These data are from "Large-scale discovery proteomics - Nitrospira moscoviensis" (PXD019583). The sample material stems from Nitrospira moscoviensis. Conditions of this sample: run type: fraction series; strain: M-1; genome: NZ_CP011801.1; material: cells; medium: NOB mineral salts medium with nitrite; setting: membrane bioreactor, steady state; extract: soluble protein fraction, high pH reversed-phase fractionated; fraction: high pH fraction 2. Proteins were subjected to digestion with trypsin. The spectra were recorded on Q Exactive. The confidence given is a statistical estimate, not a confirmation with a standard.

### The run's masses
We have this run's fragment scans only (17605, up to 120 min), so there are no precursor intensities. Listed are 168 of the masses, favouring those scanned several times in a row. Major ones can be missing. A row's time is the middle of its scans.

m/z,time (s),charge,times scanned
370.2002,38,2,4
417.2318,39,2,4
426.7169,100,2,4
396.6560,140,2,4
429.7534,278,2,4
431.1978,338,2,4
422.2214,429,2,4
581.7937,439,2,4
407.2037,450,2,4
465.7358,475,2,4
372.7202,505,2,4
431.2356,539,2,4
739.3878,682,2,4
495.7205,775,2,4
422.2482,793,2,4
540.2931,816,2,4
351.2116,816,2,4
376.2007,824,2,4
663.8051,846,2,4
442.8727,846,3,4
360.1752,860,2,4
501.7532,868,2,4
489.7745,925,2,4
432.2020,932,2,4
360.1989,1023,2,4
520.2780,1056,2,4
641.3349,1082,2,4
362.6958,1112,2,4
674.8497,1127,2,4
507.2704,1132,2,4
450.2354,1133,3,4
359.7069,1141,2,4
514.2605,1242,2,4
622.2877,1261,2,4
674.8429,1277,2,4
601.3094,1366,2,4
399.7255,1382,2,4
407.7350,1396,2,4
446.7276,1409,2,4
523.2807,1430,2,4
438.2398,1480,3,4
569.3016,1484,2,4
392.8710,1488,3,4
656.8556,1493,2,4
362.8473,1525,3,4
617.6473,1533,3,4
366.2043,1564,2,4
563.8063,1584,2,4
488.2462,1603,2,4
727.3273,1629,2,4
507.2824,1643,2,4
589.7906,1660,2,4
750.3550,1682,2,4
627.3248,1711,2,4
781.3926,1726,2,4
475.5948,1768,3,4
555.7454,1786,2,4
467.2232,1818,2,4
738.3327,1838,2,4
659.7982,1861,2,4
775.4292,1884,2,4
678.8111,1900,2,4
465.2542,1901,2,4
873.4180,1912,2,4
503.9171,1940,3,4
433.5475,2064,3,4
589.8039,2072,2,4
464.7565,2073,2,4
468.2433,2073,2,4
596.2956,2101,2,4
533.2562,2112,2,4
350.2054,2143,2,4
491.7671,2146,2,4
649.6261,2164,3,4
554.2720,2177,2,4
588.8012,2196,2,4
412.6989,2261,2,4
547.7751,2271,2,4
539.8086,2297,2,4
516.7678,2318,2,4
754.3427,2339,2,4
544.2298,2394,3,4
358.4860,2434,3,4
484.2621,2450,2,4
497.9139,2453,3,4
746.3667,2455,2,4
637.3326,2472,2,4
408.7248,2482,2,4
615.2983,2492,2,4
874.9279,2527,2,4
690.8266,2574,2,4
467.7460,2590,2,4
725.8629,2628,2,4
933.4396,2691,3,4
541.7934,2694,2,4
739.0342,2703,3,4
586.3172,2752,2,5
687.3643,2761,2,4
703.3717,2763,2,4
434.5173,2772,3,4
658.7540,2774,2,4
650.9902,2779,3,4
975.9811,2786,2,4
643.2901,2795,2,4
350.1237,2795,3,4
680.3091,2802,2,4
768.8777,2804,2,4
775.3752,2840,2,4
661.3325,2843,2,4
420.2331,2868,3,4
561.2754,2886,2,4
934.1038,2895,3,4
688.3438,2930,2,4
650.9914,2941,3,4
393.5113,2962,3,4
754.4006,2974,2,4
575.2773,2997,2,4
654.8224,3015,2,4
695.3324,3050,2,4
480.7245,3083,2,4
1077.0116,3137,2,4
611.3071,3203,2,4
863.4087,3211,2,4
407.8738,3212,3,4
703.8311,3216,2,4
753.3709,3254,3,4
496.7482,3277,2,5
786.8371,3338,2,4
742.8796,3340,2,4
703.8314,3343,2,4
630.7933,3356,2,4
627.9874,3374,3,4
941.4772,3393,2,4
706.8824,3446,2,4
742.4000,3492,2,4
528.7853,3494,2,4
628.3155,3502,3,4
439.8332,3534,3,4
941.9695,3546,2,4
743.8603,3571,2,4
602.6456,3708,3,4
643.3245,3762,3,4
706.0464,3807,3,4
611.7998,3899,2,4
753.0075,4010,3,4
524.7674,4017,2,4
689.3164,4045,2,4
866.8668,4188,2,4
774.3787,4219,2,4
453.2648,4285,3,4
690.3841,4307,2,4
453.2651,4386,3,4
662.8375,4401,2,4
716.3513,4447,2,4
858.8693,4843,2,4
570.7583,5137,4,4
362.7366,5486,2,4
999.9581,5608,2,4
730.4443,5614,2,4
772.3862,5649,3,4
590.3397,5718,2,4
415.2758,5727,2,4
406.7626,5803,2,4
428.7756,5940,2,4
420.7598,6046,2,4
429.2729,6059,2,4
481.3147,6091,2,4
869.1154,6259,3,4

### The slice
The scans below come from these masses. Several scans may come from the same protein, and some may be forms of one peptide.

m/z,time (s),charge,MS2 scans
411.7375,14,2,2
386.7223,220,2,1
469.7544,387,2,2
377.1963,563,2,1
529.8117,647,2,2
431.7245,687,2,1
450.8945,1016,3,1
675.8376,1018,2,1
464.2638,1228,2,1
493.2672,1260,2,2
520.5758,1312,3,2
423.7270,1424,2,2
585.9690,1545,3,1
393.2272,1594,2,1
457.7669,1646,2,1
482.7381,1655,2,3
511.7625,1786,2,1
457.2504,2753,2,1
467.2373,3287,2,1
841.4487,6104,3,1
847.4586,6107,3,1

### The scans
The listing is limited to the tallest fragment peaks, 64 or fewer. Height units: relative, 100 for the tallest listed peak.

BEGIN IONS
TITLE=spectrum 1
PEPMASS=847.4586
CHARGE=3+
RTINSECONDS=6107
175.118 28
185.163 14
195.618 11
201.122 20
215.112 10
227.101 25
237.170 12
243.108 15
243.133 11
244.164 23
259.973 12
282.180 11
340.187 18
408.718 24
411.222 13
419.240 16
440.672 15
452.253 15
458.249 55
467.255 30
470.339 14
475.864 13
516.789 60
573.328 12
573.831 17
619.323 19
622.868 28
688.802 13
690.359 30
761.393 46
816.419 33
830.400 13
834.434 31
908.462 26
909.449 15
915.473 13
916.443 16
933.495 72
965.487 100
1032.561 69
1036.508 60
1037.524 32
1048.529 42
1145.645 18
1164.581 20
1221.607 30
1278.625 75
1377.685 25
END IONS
Best hit: APLEAP[+15.9949]PASVVIVGGGAAGFAAAEMLR at M+2 (weak, 40%); APLEAPP[+15.9949]ASVVIVGGGAAGFAAAEMLR at M+2 (weak, 40%)
Source protein: Ferredoxin--NAD(+) reductase (NITMOv2_1384, A0A0K2GA10), if the peptide is right
Assignments (best match): 965.49 y9, 1278.63 y14, 1036.51 y10, 761.39 y7, 1221.61 y13, 690.36 y6, 175.12 y1, 908.46 y8, 1377.69 y15, 1164.58 y12, 619.32 y5, 340.19 internal-PLE, 419.24 y3, 243.11 internal-GGGA, 915.47 y20-NH3^2+, 411.22 b4, 282.18 b3

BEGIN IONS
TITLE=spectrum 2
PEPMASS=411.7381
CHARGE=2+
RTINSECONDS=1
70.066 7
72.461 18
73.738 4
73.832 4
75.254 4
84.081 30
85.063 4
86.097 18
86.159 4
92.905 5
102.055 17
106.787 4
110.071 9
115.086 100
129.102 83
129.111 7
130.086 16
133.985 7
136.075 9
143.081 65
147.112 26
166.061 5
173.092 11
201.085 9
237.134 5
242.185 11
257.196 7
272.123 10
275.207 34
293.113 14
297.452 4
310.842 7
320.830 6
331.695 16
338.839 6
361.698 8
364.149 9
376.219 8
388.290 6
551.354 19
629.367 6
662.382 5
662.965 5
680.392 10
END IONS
Best hit: AAEYIKK (very strong, 99%)
Source protein: Succinate--CoA ligase [ADP-forming] subunit alpha (sucD, A0A0K2G850)
Assignments: 115.09 a2, 129.10 y1-H2O, 143.08 b2, 275.21 y2, 84.08 Imm-K-NH3, 147.11 y1, 551.35 y4, 86.10 Imm-L/I, 102.06 Imm-E, 130.09 y1-NH3, 331.70 y5-H2O^2+, 293.11 internal-EY, 173.09 internal-AE-CO, 242.19 internal-IK, 680.39 y5, 272.12 b3, 364.15 internal-AEY, 136.08 Imm-Y, 201.09 internal-AE, 376.22 y6^2+, 257.20 y2-H2O, 388.29 y3, 662.38 y5-H2O

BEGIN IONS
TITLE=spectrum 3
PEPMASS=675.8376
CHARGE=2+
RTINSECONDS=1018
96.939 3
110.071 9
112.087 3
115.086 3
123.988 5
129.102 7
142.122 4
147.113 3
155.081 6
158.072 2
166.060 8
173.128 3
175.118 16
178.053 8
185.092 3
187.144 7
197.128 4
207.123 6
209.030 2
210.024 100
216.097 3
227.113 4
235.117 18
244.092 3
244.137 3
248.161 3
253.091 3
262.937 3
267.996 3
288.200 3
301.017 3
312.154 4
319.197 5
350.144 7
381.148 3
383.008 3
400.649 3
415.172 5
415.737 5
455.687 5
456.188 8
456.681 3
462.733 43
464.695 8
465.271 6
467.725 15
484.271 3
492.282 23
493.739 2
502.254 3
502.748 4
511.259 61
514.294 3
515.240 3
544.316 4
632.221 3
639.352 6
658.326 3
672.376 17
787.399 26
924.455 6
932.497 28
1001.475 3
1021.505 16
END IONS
Best hit: ITDPHDQQQLR (very strong, 99%)
Source protein: Putative (Glutamate-ammonia-ligase) adenylyltransferase, subunit A (Modular protein) (NITMOv2_1289, A0A0K2GAU2)
Assignments: 511.26 y8^2+, 462.73 y7^2+, 787.40 y6, 672.38 y5, 175.12 y1, 1021.51 y8, 110.07 Imm-H, 350.14 internal-DPH, 187.14 a2, 924.46 y7, 502.75 y8-NH3^2+, 544.32 y4, 312.15 b3-H2O, 197.13 b2-H2O, 288.20 y2, 381.15 internal-HDQ, 112.09 Imm-R-NH3, 502.25 y8-H2O^2+

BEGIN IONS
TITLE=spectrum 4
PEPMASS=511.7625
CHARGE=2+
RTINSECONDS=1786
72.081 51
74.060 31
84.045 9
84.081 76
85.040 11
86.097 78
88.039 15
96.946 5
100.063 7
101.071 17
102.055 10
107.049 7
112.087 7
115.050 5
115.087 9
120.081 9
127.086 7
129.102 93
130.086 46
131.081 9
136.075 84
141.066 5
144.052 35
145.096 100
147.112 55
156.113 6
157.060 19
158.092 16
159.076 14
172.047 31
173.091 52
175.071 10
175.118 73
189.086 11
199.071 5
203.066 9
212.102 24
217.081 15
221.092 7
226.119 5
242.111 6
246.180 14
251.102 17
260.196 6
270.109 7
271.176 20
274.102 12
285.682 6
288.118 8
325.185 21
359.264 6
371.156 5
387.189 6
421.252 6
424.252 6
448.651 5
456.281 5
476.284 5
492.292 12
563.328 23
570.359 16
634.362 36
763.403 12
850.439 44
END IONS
Best hit: TASEAAAFVR (very strong, 99%)
Source protein: Triosephosphate isomerase (tpiA, A0A0K2G987)
Assignments: 145.10 a2, 175.12 y1, 173.09 b2, 72.08 Imm-V, 850.44 y8, 634.36 y6, 74.06 a1, 563.33 y5, 158.09 y1-NH3, 763.40 y7, 492.29 y4, 102.06 Imm-E, 120.08 Imm-F, 84.05 Imm-E-H2O, 288.12 internal-ASE, 270.11 internal-ASE-H2O, 112.09 Imm-R-NH3, 421.25 y3, 242.11 b3-H2O, 371.16 b4-H2O

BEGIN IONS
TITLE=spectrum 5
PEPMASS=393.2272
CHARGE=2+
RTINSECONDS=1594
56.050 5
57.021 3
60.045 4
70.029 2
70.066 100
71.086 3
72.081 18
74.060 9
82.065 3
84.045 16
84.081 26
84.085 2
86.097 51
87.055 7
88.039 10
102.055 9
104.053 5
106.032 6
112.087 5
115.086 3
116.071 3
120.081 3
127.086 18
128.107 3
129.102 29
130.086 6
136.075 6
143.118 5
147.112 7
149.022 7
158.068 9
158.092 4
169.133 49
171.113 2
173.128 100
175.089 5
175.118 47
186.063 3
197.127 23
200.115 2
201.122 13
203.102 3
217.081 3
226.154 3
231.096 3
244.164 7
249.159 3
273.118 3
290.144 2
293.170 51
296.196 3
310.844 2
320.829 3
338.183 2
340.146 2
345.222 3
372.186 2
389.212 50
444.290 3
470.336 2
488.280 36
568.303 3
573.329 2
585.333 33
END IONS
Best hit: SLPVVDR (very strong, 99%)
Source protein: Putative (Glutamate-ammonia-ligase) adenylyltransferase, subunit A (Modular protein) (NITMOv2_1289, A0A0K2GAU2)
Assignments: 70.07 Imm-P, 173.13 a2, 86.10 Imm-L/I, 293.17 y5^2+, 389.21 y3, 169.13 internal-PV-CO, 175.12 y1, 488.28 y4, 585.33 y5, 197.13 internal-PV, 72.08 Imm-V, 201.12 b2, 88.04 Imm-D, 112.09 Imm-R-NH3, 60.05 a1, 158.09 y1-NH3, 273.12 y2-NH3, 296.20 internal-PVV, 568.30 y5-NH3, 372.19 y3-NH3, 290.14 y2

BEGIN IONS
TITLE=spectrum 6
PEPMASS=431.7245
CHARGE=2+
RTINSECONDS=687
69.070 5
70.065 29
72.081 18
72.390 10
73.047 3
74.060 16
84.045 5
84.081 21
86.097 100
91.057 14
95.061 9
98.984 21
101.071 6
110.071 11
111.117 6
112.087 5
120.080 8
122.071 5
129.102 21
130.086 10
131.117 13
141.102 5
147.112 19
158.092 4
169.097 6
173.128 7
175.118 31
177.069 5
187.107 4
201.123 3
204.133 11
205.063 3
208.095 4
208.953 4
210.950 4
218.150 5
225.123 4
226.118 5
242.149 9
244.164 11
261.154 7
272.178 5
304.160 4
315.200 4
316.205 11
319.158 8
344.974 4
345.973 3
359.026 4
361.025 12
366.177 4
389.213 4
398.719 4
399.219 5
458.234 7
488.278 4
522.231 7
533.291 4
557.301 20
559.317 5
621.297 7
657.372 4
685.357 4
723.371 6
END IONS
Best hit: IQVAM[+15.9949]ER (strong, 95%)
Source protein: Ferredoxin--NAD(+) reductase (NITMOv2_1384, A0A0K2GA10)
Assignments: 86.10 Imm-L/I, 175.12 y1, 557.30 y5-CH4SO, 72.08 Imm-V, 242.15 b2, 621.30 y5, 522.23 y4, 458.23 y4-CH4SO, 101.07 Imm-Q, 84.05 Imm-E-H2O, 112.09 Imm-R-NH3, 225.12 b2-NH3, 685.36 y6-CH4SO, 304.16 y2, 366.18 y6-H2O^2+, 158.09 y1-NH3

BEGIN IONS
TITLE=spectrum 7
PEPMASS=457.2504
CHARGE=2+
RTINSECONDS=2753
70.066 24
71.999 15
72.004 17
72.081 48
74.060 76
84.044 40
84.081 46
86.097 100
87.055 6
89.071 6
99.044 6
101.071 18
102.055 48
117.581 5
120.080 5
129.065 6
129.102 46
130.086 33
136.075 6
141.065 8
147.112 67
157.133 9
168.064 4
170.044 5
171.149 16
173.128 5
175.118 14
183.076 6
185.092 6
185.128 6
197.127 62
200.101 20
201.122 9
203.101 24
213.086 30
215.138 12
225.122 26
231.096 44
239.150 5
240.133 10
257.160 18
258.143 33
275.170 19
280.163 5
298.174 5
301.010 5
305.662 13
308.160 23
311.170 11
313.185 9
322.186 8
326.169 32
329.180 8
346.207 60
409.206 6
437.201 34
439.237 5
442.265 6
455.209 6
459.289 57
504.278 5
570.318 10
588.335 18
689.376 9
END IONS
Best hit: [-17.0265]-QLTEIAQK (very strong, 99%)
Source protein: Large ribosomal subunit protein uL11 (rplK, A0A0K2G9T3)
Assignments: 86.10 Imm-L/I, 74.06 Imm-T, 147.11 y1, 197.13 a2, 346.21 y3, 459.29 y4, 102.06 Imm-E, 84.08 Imm-K-NH3, 129.10 y1-H2O, 231.10 internal-TE, 84.04 a1, 437.20 b4-H2O, 130.09 y1-NH3, 258.14 y2-NH3, 326.17 b3, 213.09 internal-TE-H2O, 225.12 b2, 203.10 internal-TE-CO, 308.16 b3-H2O, 200.10 internal-AQ, 275.17 y2, 257.16 y2-H2O, 101.07 Imm-Q, 588.34 y5, 215.14 internal-LT, 570.32 y5-H2O, 157.13 internal-IA-CO, 689.38 y6, 313.19 internal-IAQ, 329.18 y3-NH3, 455.21 b4, 185.13 internal-IA, 442.27 y4-NH3, 298.17 a3

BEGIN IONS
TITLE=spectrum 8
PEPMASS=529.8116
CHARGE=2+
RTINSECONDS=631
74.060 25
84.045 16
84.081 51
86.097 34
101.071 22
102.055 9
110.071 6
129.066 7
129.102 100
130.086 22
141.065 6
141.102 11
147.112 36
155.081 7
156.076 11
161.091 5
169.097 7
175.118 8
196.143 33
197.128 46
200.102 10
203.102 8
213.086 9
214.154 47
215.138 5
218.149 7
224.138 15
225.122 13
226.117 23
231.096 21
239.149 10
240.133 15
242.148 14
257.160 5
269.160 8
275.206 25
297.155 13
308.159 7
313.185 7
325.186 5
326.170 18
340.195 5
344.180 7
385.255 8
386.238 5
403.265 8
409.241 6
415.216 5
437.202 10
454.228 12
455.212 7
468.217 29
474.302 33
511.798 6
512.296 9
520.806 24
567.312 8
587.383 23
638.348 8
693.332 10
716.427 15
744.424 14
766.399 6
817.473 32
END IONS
Best hit: QLTEIAQKK (very strong, 99%)
Source protein: Large ribosomal subunit protein uL11 (rplK, A0A0K2G9T3)
Assignments: 129.10 y1-H2O, 84.08 Imm-K-NH3, 214.15 a2, 197.13 internal-LT-H2O, 147.11 y1, 86.10 Imm-L/I, 474.30 y4, 817.47 y7, 74.06 Imm-T, 275.21 y2, 520.81 prec-H2O^2+, 587.38 y5, 130.09 y1-NH3, 101.07 a1, 231.10 internal-TE, 326.17 b3-NH3, 84.05 Imm-E-H2O, 224.14 b2-H2O, 716.43 y6, 242.15 b2, 225.12 b2-NH3, 454.23 b4-H2O, 200.10 internal-AQ, 102.06 Imm-E, 213.09 internal-TE-H2O, 638.35 b6-H2O, 385.26 y3-H2O, 203.10 internal-TE-CO, 403.27 y3, 567.31 b5-H2O, 344.18 internal-LTE, 455.21 b4-NH3, 313.19 internal-IAQ, 766.40 b7-H2O, 409.24 y7^2+, 415.22 internal-TEIA, 386.24 y3-NH3, 325.19 b3-H2O, 257.16 internal-QK, 215.14 internal-LT

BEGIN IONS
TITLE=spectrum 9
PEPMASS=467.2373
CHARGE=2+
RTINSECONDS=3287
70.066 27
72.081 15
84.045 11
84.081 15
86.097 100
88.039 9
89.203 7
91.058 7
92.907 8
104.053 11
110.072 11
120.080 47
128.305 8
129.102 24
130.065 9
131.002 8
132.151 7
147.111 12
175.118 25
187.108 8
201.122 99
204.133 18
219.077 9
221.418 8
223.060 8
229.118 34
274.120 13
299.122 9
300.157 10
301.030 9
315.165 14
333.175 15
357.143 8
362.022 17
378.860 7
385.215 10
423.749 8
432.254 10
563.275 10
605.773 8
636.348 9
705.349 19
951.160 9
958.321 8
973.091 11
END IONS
Best hit: DLAAMVEGK (very strong, 99%)
Source protein: HyfR-type DNA-binding transcriptional activator (Modular protein) (NITMOv2_0435, A0A0K2G7B6)
Assignments: 86.10 Imm-L/I, 201.12 a2, 229.12 b2, 129.10 y1-H2O, 705.35 y7, 204.13 y2, 72.08 Imm-V, 333.18 y3, 84.08 Imm-K-NH3, 315.17 y3-H2O, 274.12 internal-AAM, 147.11 y1, 84.05 Imm-E-H2O, 104.05 Imm-M, 563.28 y5, 300.16 b3, 432.25 y4, 88.04 a1, 187.11 y2-NH3

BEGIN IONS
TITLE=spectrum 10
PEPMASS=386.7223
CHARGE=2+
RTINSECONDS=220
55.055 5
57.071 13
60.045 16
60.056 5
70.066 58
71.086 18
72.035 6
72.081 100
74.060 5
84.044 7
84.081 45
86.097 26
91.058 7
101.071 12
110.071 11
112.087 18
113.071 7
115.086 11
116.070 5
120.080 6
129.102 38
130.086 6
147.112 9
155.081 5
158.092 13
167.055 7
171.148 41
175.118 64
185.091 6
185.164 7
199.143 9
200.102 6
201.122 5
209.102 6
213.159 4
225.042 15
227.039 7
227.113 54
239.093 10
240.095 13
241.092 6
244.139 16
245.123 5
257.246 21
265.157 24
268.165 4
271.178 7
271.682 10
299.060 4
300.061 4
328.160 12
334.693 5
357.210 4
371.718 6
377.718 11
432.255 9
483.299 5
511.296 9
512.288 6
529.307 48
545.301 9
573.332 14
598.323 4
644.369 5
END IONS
Best hit: SRPGLSR (strong, 95%)
Source protein: Putative (Glutamate-ammonia-ligase) adenylyltransferase, subunit A (Modular protein) (NITMOv2_1289, A0A0K2GAU2)
Assignments: 175.12 y1, 70.07 Imm-P, 227.11 b2-NH3, 529.31 y5, 86.10 Imm-L/I, 265.16 y5^2+, 112.09 Imm-R-NH3, 60.05 a1, 244.14 b2, 158.09 y1-NH3, 377.72 prec-H2O^2+, 511.30 b5, 432.26 y4, 483.30 a5, 245.12 y2-NH3, 334.69 y6-NH3^2+, 268.17 internal-PGL, 598.32 b6

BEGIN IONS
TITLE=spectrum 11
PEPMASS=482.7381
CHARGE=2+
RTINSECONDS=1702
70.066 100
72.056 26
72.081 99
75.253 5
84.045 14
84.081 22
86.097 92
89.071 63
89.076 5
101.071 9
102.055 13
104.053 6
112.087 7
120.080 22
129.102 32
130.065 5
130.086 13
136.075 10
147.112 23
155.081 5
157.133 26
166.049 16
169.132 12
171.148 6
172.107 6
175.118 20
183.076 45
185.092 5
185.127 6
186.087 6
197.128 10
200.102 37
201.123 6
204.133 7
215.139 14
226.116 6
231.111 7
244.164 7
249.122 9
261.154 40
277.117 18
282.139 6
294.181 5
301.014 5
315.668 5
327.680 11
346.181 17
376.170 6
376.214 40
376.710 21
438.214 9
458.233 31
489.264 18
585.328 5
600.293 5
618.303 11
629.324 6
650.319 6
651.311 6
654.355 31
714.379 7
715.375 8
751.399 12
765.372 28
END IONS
Best hit: AQFEIDGGK (very strong, 99%)
Source protein: Putative (Glutamate-ammonia-ligase) adenylyltransferase, subunit A (Modular protein) (NITMOv2_1289, A0A0K2GAU2)
Assignments: 86.10 Imm-L/I, 183.08 b2-NH3, 261.15 y3, 200.10 b2, 129.10 y1-H2O, 765.37 y7, 147.11 y1, 120.08 Imm-F, 84.08 Imm-K-NH3, 489.26 y5, 84.05 Imm-E-H2O, 102.06 Imm-E, 130.09 y1-NH3, 618.30 y6, 101.07 Imm-Q, 438.21 y8-H2O^2+, 204.13 y2, 172.11 a2, 600.29 y6-H2O

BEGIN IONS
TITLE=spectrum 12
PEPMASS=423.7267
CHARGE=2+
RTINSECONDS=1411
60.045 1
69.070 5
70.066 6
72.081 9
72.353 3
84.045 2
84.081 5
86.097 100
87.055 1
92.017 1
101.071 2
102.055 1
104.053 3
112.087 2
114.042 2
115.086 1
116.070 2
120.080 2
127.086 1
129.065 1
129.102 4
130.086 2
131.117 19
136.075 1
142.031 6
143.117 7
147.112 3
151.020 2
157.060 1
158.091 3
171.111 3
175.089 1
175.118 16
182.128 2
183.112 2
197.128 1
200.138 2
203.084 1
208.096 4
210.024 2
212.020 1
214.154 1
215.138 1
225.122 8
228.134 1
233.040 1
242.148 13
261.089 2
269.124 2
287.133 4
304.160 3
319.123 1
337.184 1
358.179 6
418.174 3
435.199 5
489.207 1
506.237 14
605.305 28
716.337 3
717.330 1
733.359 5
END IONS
Against scan 6, the neutral mass is about 16.00 Da lighter. Shared peaks include scan 6's b2, y1 and y2. Shifted by that mass: that scan's y4 to 506.24, y5 to 605.31.
Best hit: IQVAMER (very strong, 99%)
Source protein: Ferredoxin--NAD(+) reductase (NITMOv2_1384, A0A0K2GA10)
Assignments: 86.10 Imm-L/I, 605.31 y5, 175.12 y1, 506.24 y4, 242.15 b2, 72.08 Imm-V, 225.12 b2-NH3, 143.12 internal-VA-CO, 358.18 y6-H2O^2+, 435.20 y3, 733.36 y6, 287.13 y2-NH3, 716.34 y6-NH3, 304.16 y2, 158.09 y1-NH3, 171.11 internal-VA, 418.17 y3-NH3, 104.05 Imm-M, 112.09 Imm-R-NH3, 200.14 internal-QV-CO, 261.09 internal-ME, 84.05 Imm-E-H2O, 101.07 Imm-Q, 203.08 internal-AM, 214.15 a2, 228.13 internal-QV, 102.06 Imm-E, 489.21 y4-NH3, 175.09 internal-AM-CO

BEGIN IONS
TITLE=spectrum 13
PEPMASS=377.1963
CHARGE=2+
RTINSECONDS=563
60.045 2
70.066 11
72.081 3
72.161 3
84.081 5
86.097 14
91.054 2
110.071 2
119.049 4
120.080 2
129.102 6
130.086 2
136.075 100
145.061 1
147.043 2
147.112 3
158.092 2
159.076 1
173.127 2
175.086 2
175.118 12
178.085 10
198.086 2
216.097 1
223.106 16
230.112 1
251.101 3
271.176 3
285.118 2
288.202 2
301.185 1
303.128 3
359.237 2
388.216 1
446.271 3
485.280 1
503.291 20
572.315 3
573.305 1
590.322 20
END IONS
Best hit: YSGSAIR (very strong, 99%)
Source protein: Ferredoxin--NAD(+) reductase (NITMOv2_1384, A0A0K2GA10)
Assignments: 136.08 Imm-Y, 590.32 y6, 503.29 y5, 223.11 a2, 86.10 Imm-L/I, 175.12 y1, 271.18 y2-NH3, 251.10 b2, 446.27 y4, 303.13 internal-SGSA, 572.32 y6-H2O, 359.24 y3, 158.09 y1-NH3, 198.09 internal-GSA-H2O, 60.05 Imm-S, 288.20 y2, 159.08 internal-SA, 216.10 internal-GSA, 145.06 internal-SG, 485.28 y5-H2O

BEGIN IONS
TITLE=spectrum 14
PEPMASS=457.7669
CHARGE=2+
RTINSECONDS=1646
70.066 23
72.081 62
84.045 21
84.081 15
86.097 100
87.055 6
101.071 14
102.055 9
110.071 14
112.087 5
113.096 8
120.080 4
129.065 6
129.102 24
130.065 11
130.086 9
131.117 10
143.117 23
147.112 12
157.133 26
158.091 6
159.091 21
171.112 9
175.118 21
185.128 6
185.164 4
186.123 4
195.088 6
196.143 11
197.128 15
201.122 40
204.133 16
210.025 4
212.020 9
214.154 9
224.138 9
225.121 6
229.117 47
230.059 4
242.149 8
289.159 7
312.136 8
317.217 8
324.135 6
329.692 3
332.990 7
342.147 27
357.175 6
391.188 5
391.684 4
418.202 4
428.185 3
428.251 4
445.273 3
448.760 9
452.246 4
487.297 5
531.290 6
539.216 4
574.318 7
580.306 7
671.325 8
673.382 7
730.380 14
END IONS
Best hit: QLVEQLGK (very strong, 99%)
Source protein: Putative (Glutamate-ammonia-ligase) adenylyltransferase, subunit A (Modular protein) (NITMOv2_1289, A0A0K2GAU2)
Assignments: 86.10 Imm-L/I, 72.08 Imm-V, 129.10 y1-H2O, 84.05 Imm-E-H2O, 204.13 y2, 84.08 Imm-K-NH3, 101.07 a1, 147.11 y1, 448.76 prec-H2O^2+, 102.06 Imm-E, 214.15 a2, 224.14 b2-H2O, 130.09 y1-NH3, 242.15 b2, 317.22 y3, 673.38 y6, 574.32 y5, 580.31 b5-H2O, 357.18 internal-VEQ, 225.12 b2-NH3, 428.25 y4-NH3, 186.12 y2-H2O, 452.25 b4-H2O, 445.27 y4

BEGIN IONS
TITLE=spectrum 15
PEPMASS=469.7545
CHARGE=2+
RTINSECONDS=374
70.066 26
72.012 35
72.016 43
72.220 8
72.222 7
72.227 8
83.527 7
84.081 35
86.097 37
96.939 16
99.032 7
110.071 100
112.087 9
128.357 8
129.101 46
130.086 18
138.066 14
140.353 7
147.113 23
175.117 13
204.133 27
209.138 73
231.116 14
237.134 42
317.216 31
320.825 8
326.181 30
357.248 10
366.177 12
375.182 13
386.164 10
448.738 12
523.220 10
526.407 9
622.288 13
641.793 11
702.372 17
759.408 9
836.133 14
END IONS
Best hit: HVAGDAALGK (strong, 90%)
Source protein: Putative (Glutamate-ammonia-ligase) adenylyltransferase, subunit A (Modular protein) (NITMOv2_1289, A0A0K2GAU2)
Assignments: 110.07 Imm-H, 209.14 a2, 129.10 y1-H2O, 237.13 b2, 86.10 Imm-L/I, 84.08 Imm-K-NH3, 317.22 y3, 204.13 y2, 147.11 y1, 130.09 y1-NH3, 702.37 y8, 622.29 b7

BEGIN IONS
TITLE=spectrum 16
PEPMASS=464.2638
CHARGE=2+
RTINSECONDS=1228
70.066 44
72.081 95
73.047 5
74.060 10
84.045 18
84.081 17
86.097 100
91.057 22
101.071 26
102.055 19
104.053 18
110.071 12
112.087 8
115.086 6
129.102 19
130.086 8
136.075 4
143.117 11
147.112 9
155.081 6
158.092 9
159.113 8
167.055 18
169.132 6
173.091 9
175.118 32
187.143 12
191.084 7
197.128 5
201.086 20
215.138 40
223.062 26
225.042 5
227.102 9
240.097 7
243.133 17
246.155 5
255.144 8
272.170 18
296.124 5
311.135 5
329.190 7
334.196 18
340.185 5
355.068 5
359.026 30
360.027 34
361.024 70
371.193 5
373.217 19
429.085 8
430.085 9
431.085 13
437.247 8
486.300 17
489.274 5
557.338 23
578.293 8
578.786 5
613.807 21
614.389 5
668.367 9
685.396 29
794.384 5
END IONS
Best hit: LEQAITPR (very strong, 99%)
Source protein: Pleiotropic regulatory protein (degT, A0A0K2GGR5)
Assignments: 86.10 Imm-L/I, 70.07 Imm-P, 215.14 a2, 175.12 y1, 685.40 y6, 101.07 Imm-Q, 557.34 y5, 373.22 y3, 102.06 Imm-E, 84.05 Imm-E-H2O, 272.17 y2, 334.20 y6-H2O^2+, 243.13 b2, 486.30 y4, 74.06 Imm-T, 668.37 y6-NH3, 158.09 y1-NH3, 112.09 Imm-R-NH3, 255.14 y2-NH3, 371.19 b3

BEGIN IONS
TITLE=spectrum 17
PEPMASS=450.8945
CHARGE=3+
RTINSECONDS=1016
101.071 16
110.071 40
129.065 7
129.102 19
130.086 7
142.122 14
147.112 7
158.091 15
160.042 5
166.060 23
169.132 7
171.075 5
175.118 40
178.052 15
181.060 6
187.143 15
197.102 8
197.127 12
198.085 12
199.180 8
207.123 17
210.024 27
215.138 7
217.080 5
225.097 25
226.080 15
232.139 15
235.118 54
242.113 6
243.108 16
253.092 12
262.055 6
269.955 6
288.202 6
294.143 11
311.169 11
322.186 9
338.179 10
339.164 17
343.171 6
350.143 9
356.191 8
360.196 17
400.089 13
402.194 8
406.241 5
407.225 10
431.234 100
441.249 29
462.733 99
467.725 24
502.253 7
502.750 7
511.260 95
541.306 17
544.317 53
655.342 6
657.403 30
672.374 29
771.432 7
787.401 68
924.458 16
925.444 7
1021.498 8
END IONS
The same neutral mass as scan 3, in a different charge state and at about the same time. Shared peaks include that scan's y1, y2, y4, y5, y6, y7, y7^2+ and y8^2+.
Best hit: ITDPHDQQQLR (very strong, 99%)
Source protein: Putative (Glutamate-ammonia-ligase) adenylyltransferase, subunit A (Modular protein) (NITMOv2_1289, A0A0K2GAU2)
Assignments: 462.73 y7^2+, 511.26 y8^2+, 787.40 y6, 235.12 internal-PH, 544.32 y4, 110.07 Imm-H, 175.12 y1, 672.37 y5, 225.10 internal-HD-CO, 207.12 internal-PH-CO, 924.46 y7, 101.07 Imm-Q, 187.14 a2, 158.09 y1-NH3, 197.13 b2-H2O, 253.09 internal-HD, 350.14 internal-DPH, 502.75 y8-NH3^2+, 502.25 y8-H2O^2+, 215.14 b2, 288.20 y2, 655.34 y5-NH3, 217.08 internal-TD

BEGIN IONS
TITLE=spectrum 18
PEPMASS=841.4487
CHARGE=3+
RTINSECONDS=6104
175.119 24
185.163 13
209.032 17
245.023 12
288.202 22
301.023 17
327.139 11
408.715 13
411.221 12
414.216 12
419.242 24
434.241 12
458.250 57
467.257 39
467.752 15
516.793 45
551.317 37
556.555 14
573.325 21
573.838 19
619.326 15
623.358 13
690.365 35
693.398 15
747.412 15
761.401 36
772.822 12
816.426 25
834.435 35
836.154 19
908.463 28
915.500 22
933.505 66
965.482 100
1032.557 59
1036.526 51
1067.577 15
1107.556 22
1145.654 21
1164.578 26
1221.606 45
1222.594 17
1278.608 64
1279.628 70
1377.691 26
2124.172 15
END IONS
Best hit: APLEAPPASVVIVGGGAAGFAAAEMLR (very strong, 99%)
Source protein: Ferredoxin--NAD(+) reductase (NITMOv2_1384, A0A0K2GA10)
Assignments: 965.48 y9, 933.51 b10, 1278.61 y14, 1032.56 b11, 1036.53 y10, 1221.61 y13, 551.32 internal-PPASVV, 761.40 y7, 690.37 y6, 834.44 b9, 908.46 y8, 1377.69 y15, 1164.58 y12, 816.43 b9-H2O, 175.12 y1, 419.24 y3, 288.20 y2, 1107.56 y11, 915.50 b10-H2O, 1145.65 b12, 747.41 b8, 619.33 y5, 411.22 b4

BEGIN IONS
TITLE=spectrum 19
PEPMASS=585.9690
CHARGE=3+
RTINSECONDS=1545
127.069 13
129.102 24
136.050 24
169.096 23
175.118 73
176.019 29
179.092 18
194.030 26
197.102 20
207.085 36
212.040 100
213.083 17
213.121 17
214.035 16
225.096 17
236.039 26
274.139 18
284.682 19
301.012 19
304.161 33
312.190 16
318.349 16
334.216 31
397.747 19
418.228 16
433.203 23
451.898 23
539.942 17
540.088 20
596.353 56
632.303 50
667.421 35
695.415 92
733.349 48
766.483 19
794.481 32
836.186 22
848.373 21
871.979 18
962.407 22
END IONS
Best hit: TQRPLVVNDTAQEER (very strong, 99%)
Source protein: HyfR-type DNA-binding transcriptional activator (Modular protein) (NITMOv2_0435, A0A0K2G7B6)
Assignments: 695.42 b6, 175.12 y1, 596.35 b5, 632.30 y5, 733.35 y6, 667.42 a6, 304.16 y2, 794.48 b7, 433.20 y3, 962.41 y8, 848.37 y7, 397.75 b7^2+, 213.08 b2-NH3

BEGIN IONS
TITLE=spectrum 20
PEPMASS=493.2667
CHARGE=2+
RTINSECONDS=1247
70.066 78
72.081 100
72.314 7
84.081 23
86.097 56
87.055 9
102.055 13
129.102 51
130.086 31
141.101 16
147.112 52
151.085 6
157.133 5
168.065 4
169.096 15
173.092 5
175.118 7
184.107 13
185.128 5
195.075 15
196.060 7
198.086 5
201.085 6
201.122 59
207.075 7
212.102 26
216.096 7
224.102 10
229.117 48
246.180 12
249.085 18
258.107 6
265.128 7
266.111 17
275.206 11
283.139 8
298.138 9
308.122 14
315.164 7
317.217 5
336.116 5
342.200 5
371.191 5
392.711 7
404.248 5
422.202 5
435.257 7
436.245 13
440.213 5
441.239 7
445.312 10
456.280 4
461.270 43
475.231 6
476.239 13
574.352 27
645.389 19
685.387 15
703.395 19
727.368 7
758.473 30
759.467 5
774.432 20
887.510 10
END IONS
Best hit: NPAEIGSAVK (very strong, 99%)
Source protein: Succinate--CoA ligase [ADP-forming] subunit alpha (sucD, A0A0K2G850)
Assignments: 72.08 Imm-V, 70.07 Imm-P, 86.10 Imm-L/I, 147.11 y1, 129.10 y1-H2O, 461.27 y5, 130.09 y1-NH3, 574.35 y6, 212.10 b2, 84.08 Imm-K-NH3, 774.43 y8, 703.40 y7, 266.11 b3-NH3, 141.10 internal-PA-CO, 195.08 b2-NH3, 169.10 internal-PA, 685.39 y7-H2O, 436.25 y9^2+, 184.11 a2, 102.06 Imm-E, 246.18 y2, 87.06 a1, 298.14 internal-PAE, 283.14 b3, 265.13 b3-H2O, 216.10 internal-GSA, 315.16 internal-GSAV, 201.09 internal-AE, 198.09 internal-GSA-H2O, 404.25 y4, 173.09 internal-AE-CO, 317.22 y3, 371.19 internal-AEIG
Further peaks fit a co-eluting peptide: VELAEGLKK/2 at m/z 493.79, with 229.12 b2, 275.21 y2, 342.20 b3, 445.31 y4, 645.39 y6, 758.47 y7, 887.51 y8

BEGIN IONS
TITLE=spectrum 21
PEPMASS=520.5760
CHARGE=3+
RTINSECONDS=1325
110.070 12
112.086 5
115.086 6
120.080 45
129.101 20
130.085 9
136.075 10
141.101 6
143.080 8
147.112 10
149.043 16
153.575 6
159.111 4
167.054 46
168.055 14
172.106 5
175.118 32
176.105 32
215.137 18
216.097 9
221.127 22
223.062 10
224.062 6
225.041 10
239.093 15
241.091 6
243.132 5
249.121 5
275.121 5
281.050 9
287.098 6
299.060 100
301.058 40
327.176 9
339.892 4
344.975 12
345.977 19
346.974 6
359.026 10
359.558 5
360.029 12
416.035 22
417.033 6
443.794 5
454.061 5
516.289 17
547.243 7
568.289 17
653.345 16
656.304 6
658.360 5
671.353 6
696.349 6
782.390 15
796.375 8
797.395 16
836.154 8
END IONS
Best hit: FTSGGNDVEHGQVGR (strong, 90%)
Source protein: Uncharacterized protein (NITMOv2_3585, A0A0K2GH91)
Assignments: 120.08 Imm-F, 175.12 y1, 221.13 a2, 516.29 y5, 653.35 y6, 782.39 y7, 110.07 Imm-H, 327.18 y6^2+, 656.30 y13^2+, 287.10 internal-GND, 249.12 b2, 112.09 Imm-R-NH3

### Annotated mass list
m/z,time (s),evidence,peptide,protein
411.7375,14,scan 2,AAEYIKK,sucD
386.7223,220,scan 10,SRPGLSR,"Putative (Glutamate-ammonia-ligase) adenylyltransferase, subunit A (Modular protein) (A0A0K2GAU2)"
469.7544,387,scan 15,HVAGDAALGK,"Putative (Glutamate-ammonia-ligase) adenylyltransferase, subunit A (Modular protein) (A0A0K2GAU2)"
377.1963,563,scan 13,YSGSAIR,Ferredoxin--NAD(+) reductase (A0A0K2GA10)
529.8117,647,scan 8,QLTEIAQKK,rplK
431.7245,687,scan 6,IQVAM[+15.9949]ER,Ferredoxin--NAD(+) reductase (A0A0K2GA10)
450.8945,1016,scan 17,ITDPHDQQQLR,"Putative (Glutamate-ammonia-ligase) adenylyltransferase, subunit A (Modular protein) (A0A0K2GAU2)"
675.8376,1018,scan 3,ITDPHDQQQLR,"Putative (Glutamate-ammonia-ligase) adenylyltransferase, subunit A (Modular protein) (A0A0K2GAU2)"
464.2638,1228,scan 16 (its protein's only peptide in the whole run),LEQAITPR,degT (rests on one peptide)
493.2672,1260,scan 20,NPAEIGSAVK,sucD
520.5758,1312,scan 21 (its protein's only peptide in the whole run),FTSGGNDVEHGQVGR,Uncharacterized protein (A0A0K2GH91) (rests on one peptide)
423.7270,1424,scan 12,IQVAMER,Ferredoxin--NAD(+) reductase (A0A0K2GA10)
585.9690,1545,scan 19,TQRPLVVNDTAQEER,HyfR-type DNA-binding transcriptional activator (Modular protein) (A0A0K2G7B6)
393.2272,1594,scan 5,SLPVVDR,"Putative (Glutamate-ammonia-ligase) adenylyltransferase, subunit A (Modular protein) (A0A0K2GAU2)"
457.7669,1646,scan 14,QLVEQLGK,"Putative (Glutamate-ammonia-ligase) adenylyltransferase, subunit A (Modular protein) (A0A0K2GAU2)"
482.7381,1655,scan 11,AQFEIDGGK,"Putative (Glutamate-ammonia-ligase) adenylyltransferase, subunit A (Modular protein) (A0A0K2GAU2)"
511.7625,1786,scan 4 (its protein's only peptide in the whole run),TASEAAAFVR,tpiA (rests on one peptide)
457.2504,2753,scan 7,[-17.0265]-QLTEIAQK,rplK
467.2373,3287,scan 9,DLAAMVEGK,HyfR-type DNA-binding transcriptional activator (Modular protein) (A0A0K2G7B6)
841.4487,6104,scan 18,APLEAPPASVVIVGGGAAGFAAAEMLR,Ferredoxin--NAD(+) reductase (A0A0K2GA10)
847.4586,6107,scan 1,APLEAP[+15.9949]PASVVIVGGGAAGFAAAEMLR at M+2 (only a guess),"Ferredoxin--NAD(+) reductase (A0A0K2GA10), if the peptide is right"

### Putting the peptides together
- Scans 2 and 20: 2 peptides of Succinate--CoA ligase [ADP-forming] subunit alpha (sucD, A0A0K2G850). These scans cover residues 218-224 and 276-285 of its 290 residues.
- Scans 3, 5, 10, 11, 14, 15 and 17: 6 peptides of Putative (Glutamate-ammonia-ligase) adenylyltransferase, subunit A (Modular protein) (NITMOv2_1289, A0A0K2GAU2). These scans cover residues 2-8, 126-132, 183-190, 245-253, 268-278 and 571-580 of its 751 residues.
- Scans 6, 12, 13 and 18: 3 peptides of Ferredoxin--NAD(+) reductase (NITMOv2_1384, A0A0K2GA10). These scans cover residues 122-148, 406-412 and 500-506 of its 519 residues. Scan 1 may belong here too.
- Scans 7 and 8: 2 peptides of Large ribosomal subunit protein uL11 (rplK, A0A0K2G9T3). These scans cover residues 104-112 of its 141 residues.
- Scans 9 and 19: 2 peptides of HyfR-type DNA-binding transcriptional activator (Modular protein) (NITMOv2_0435, A0A0K2G7B6). These scans cover residues 273-287 and 706-714 of its 869 residues.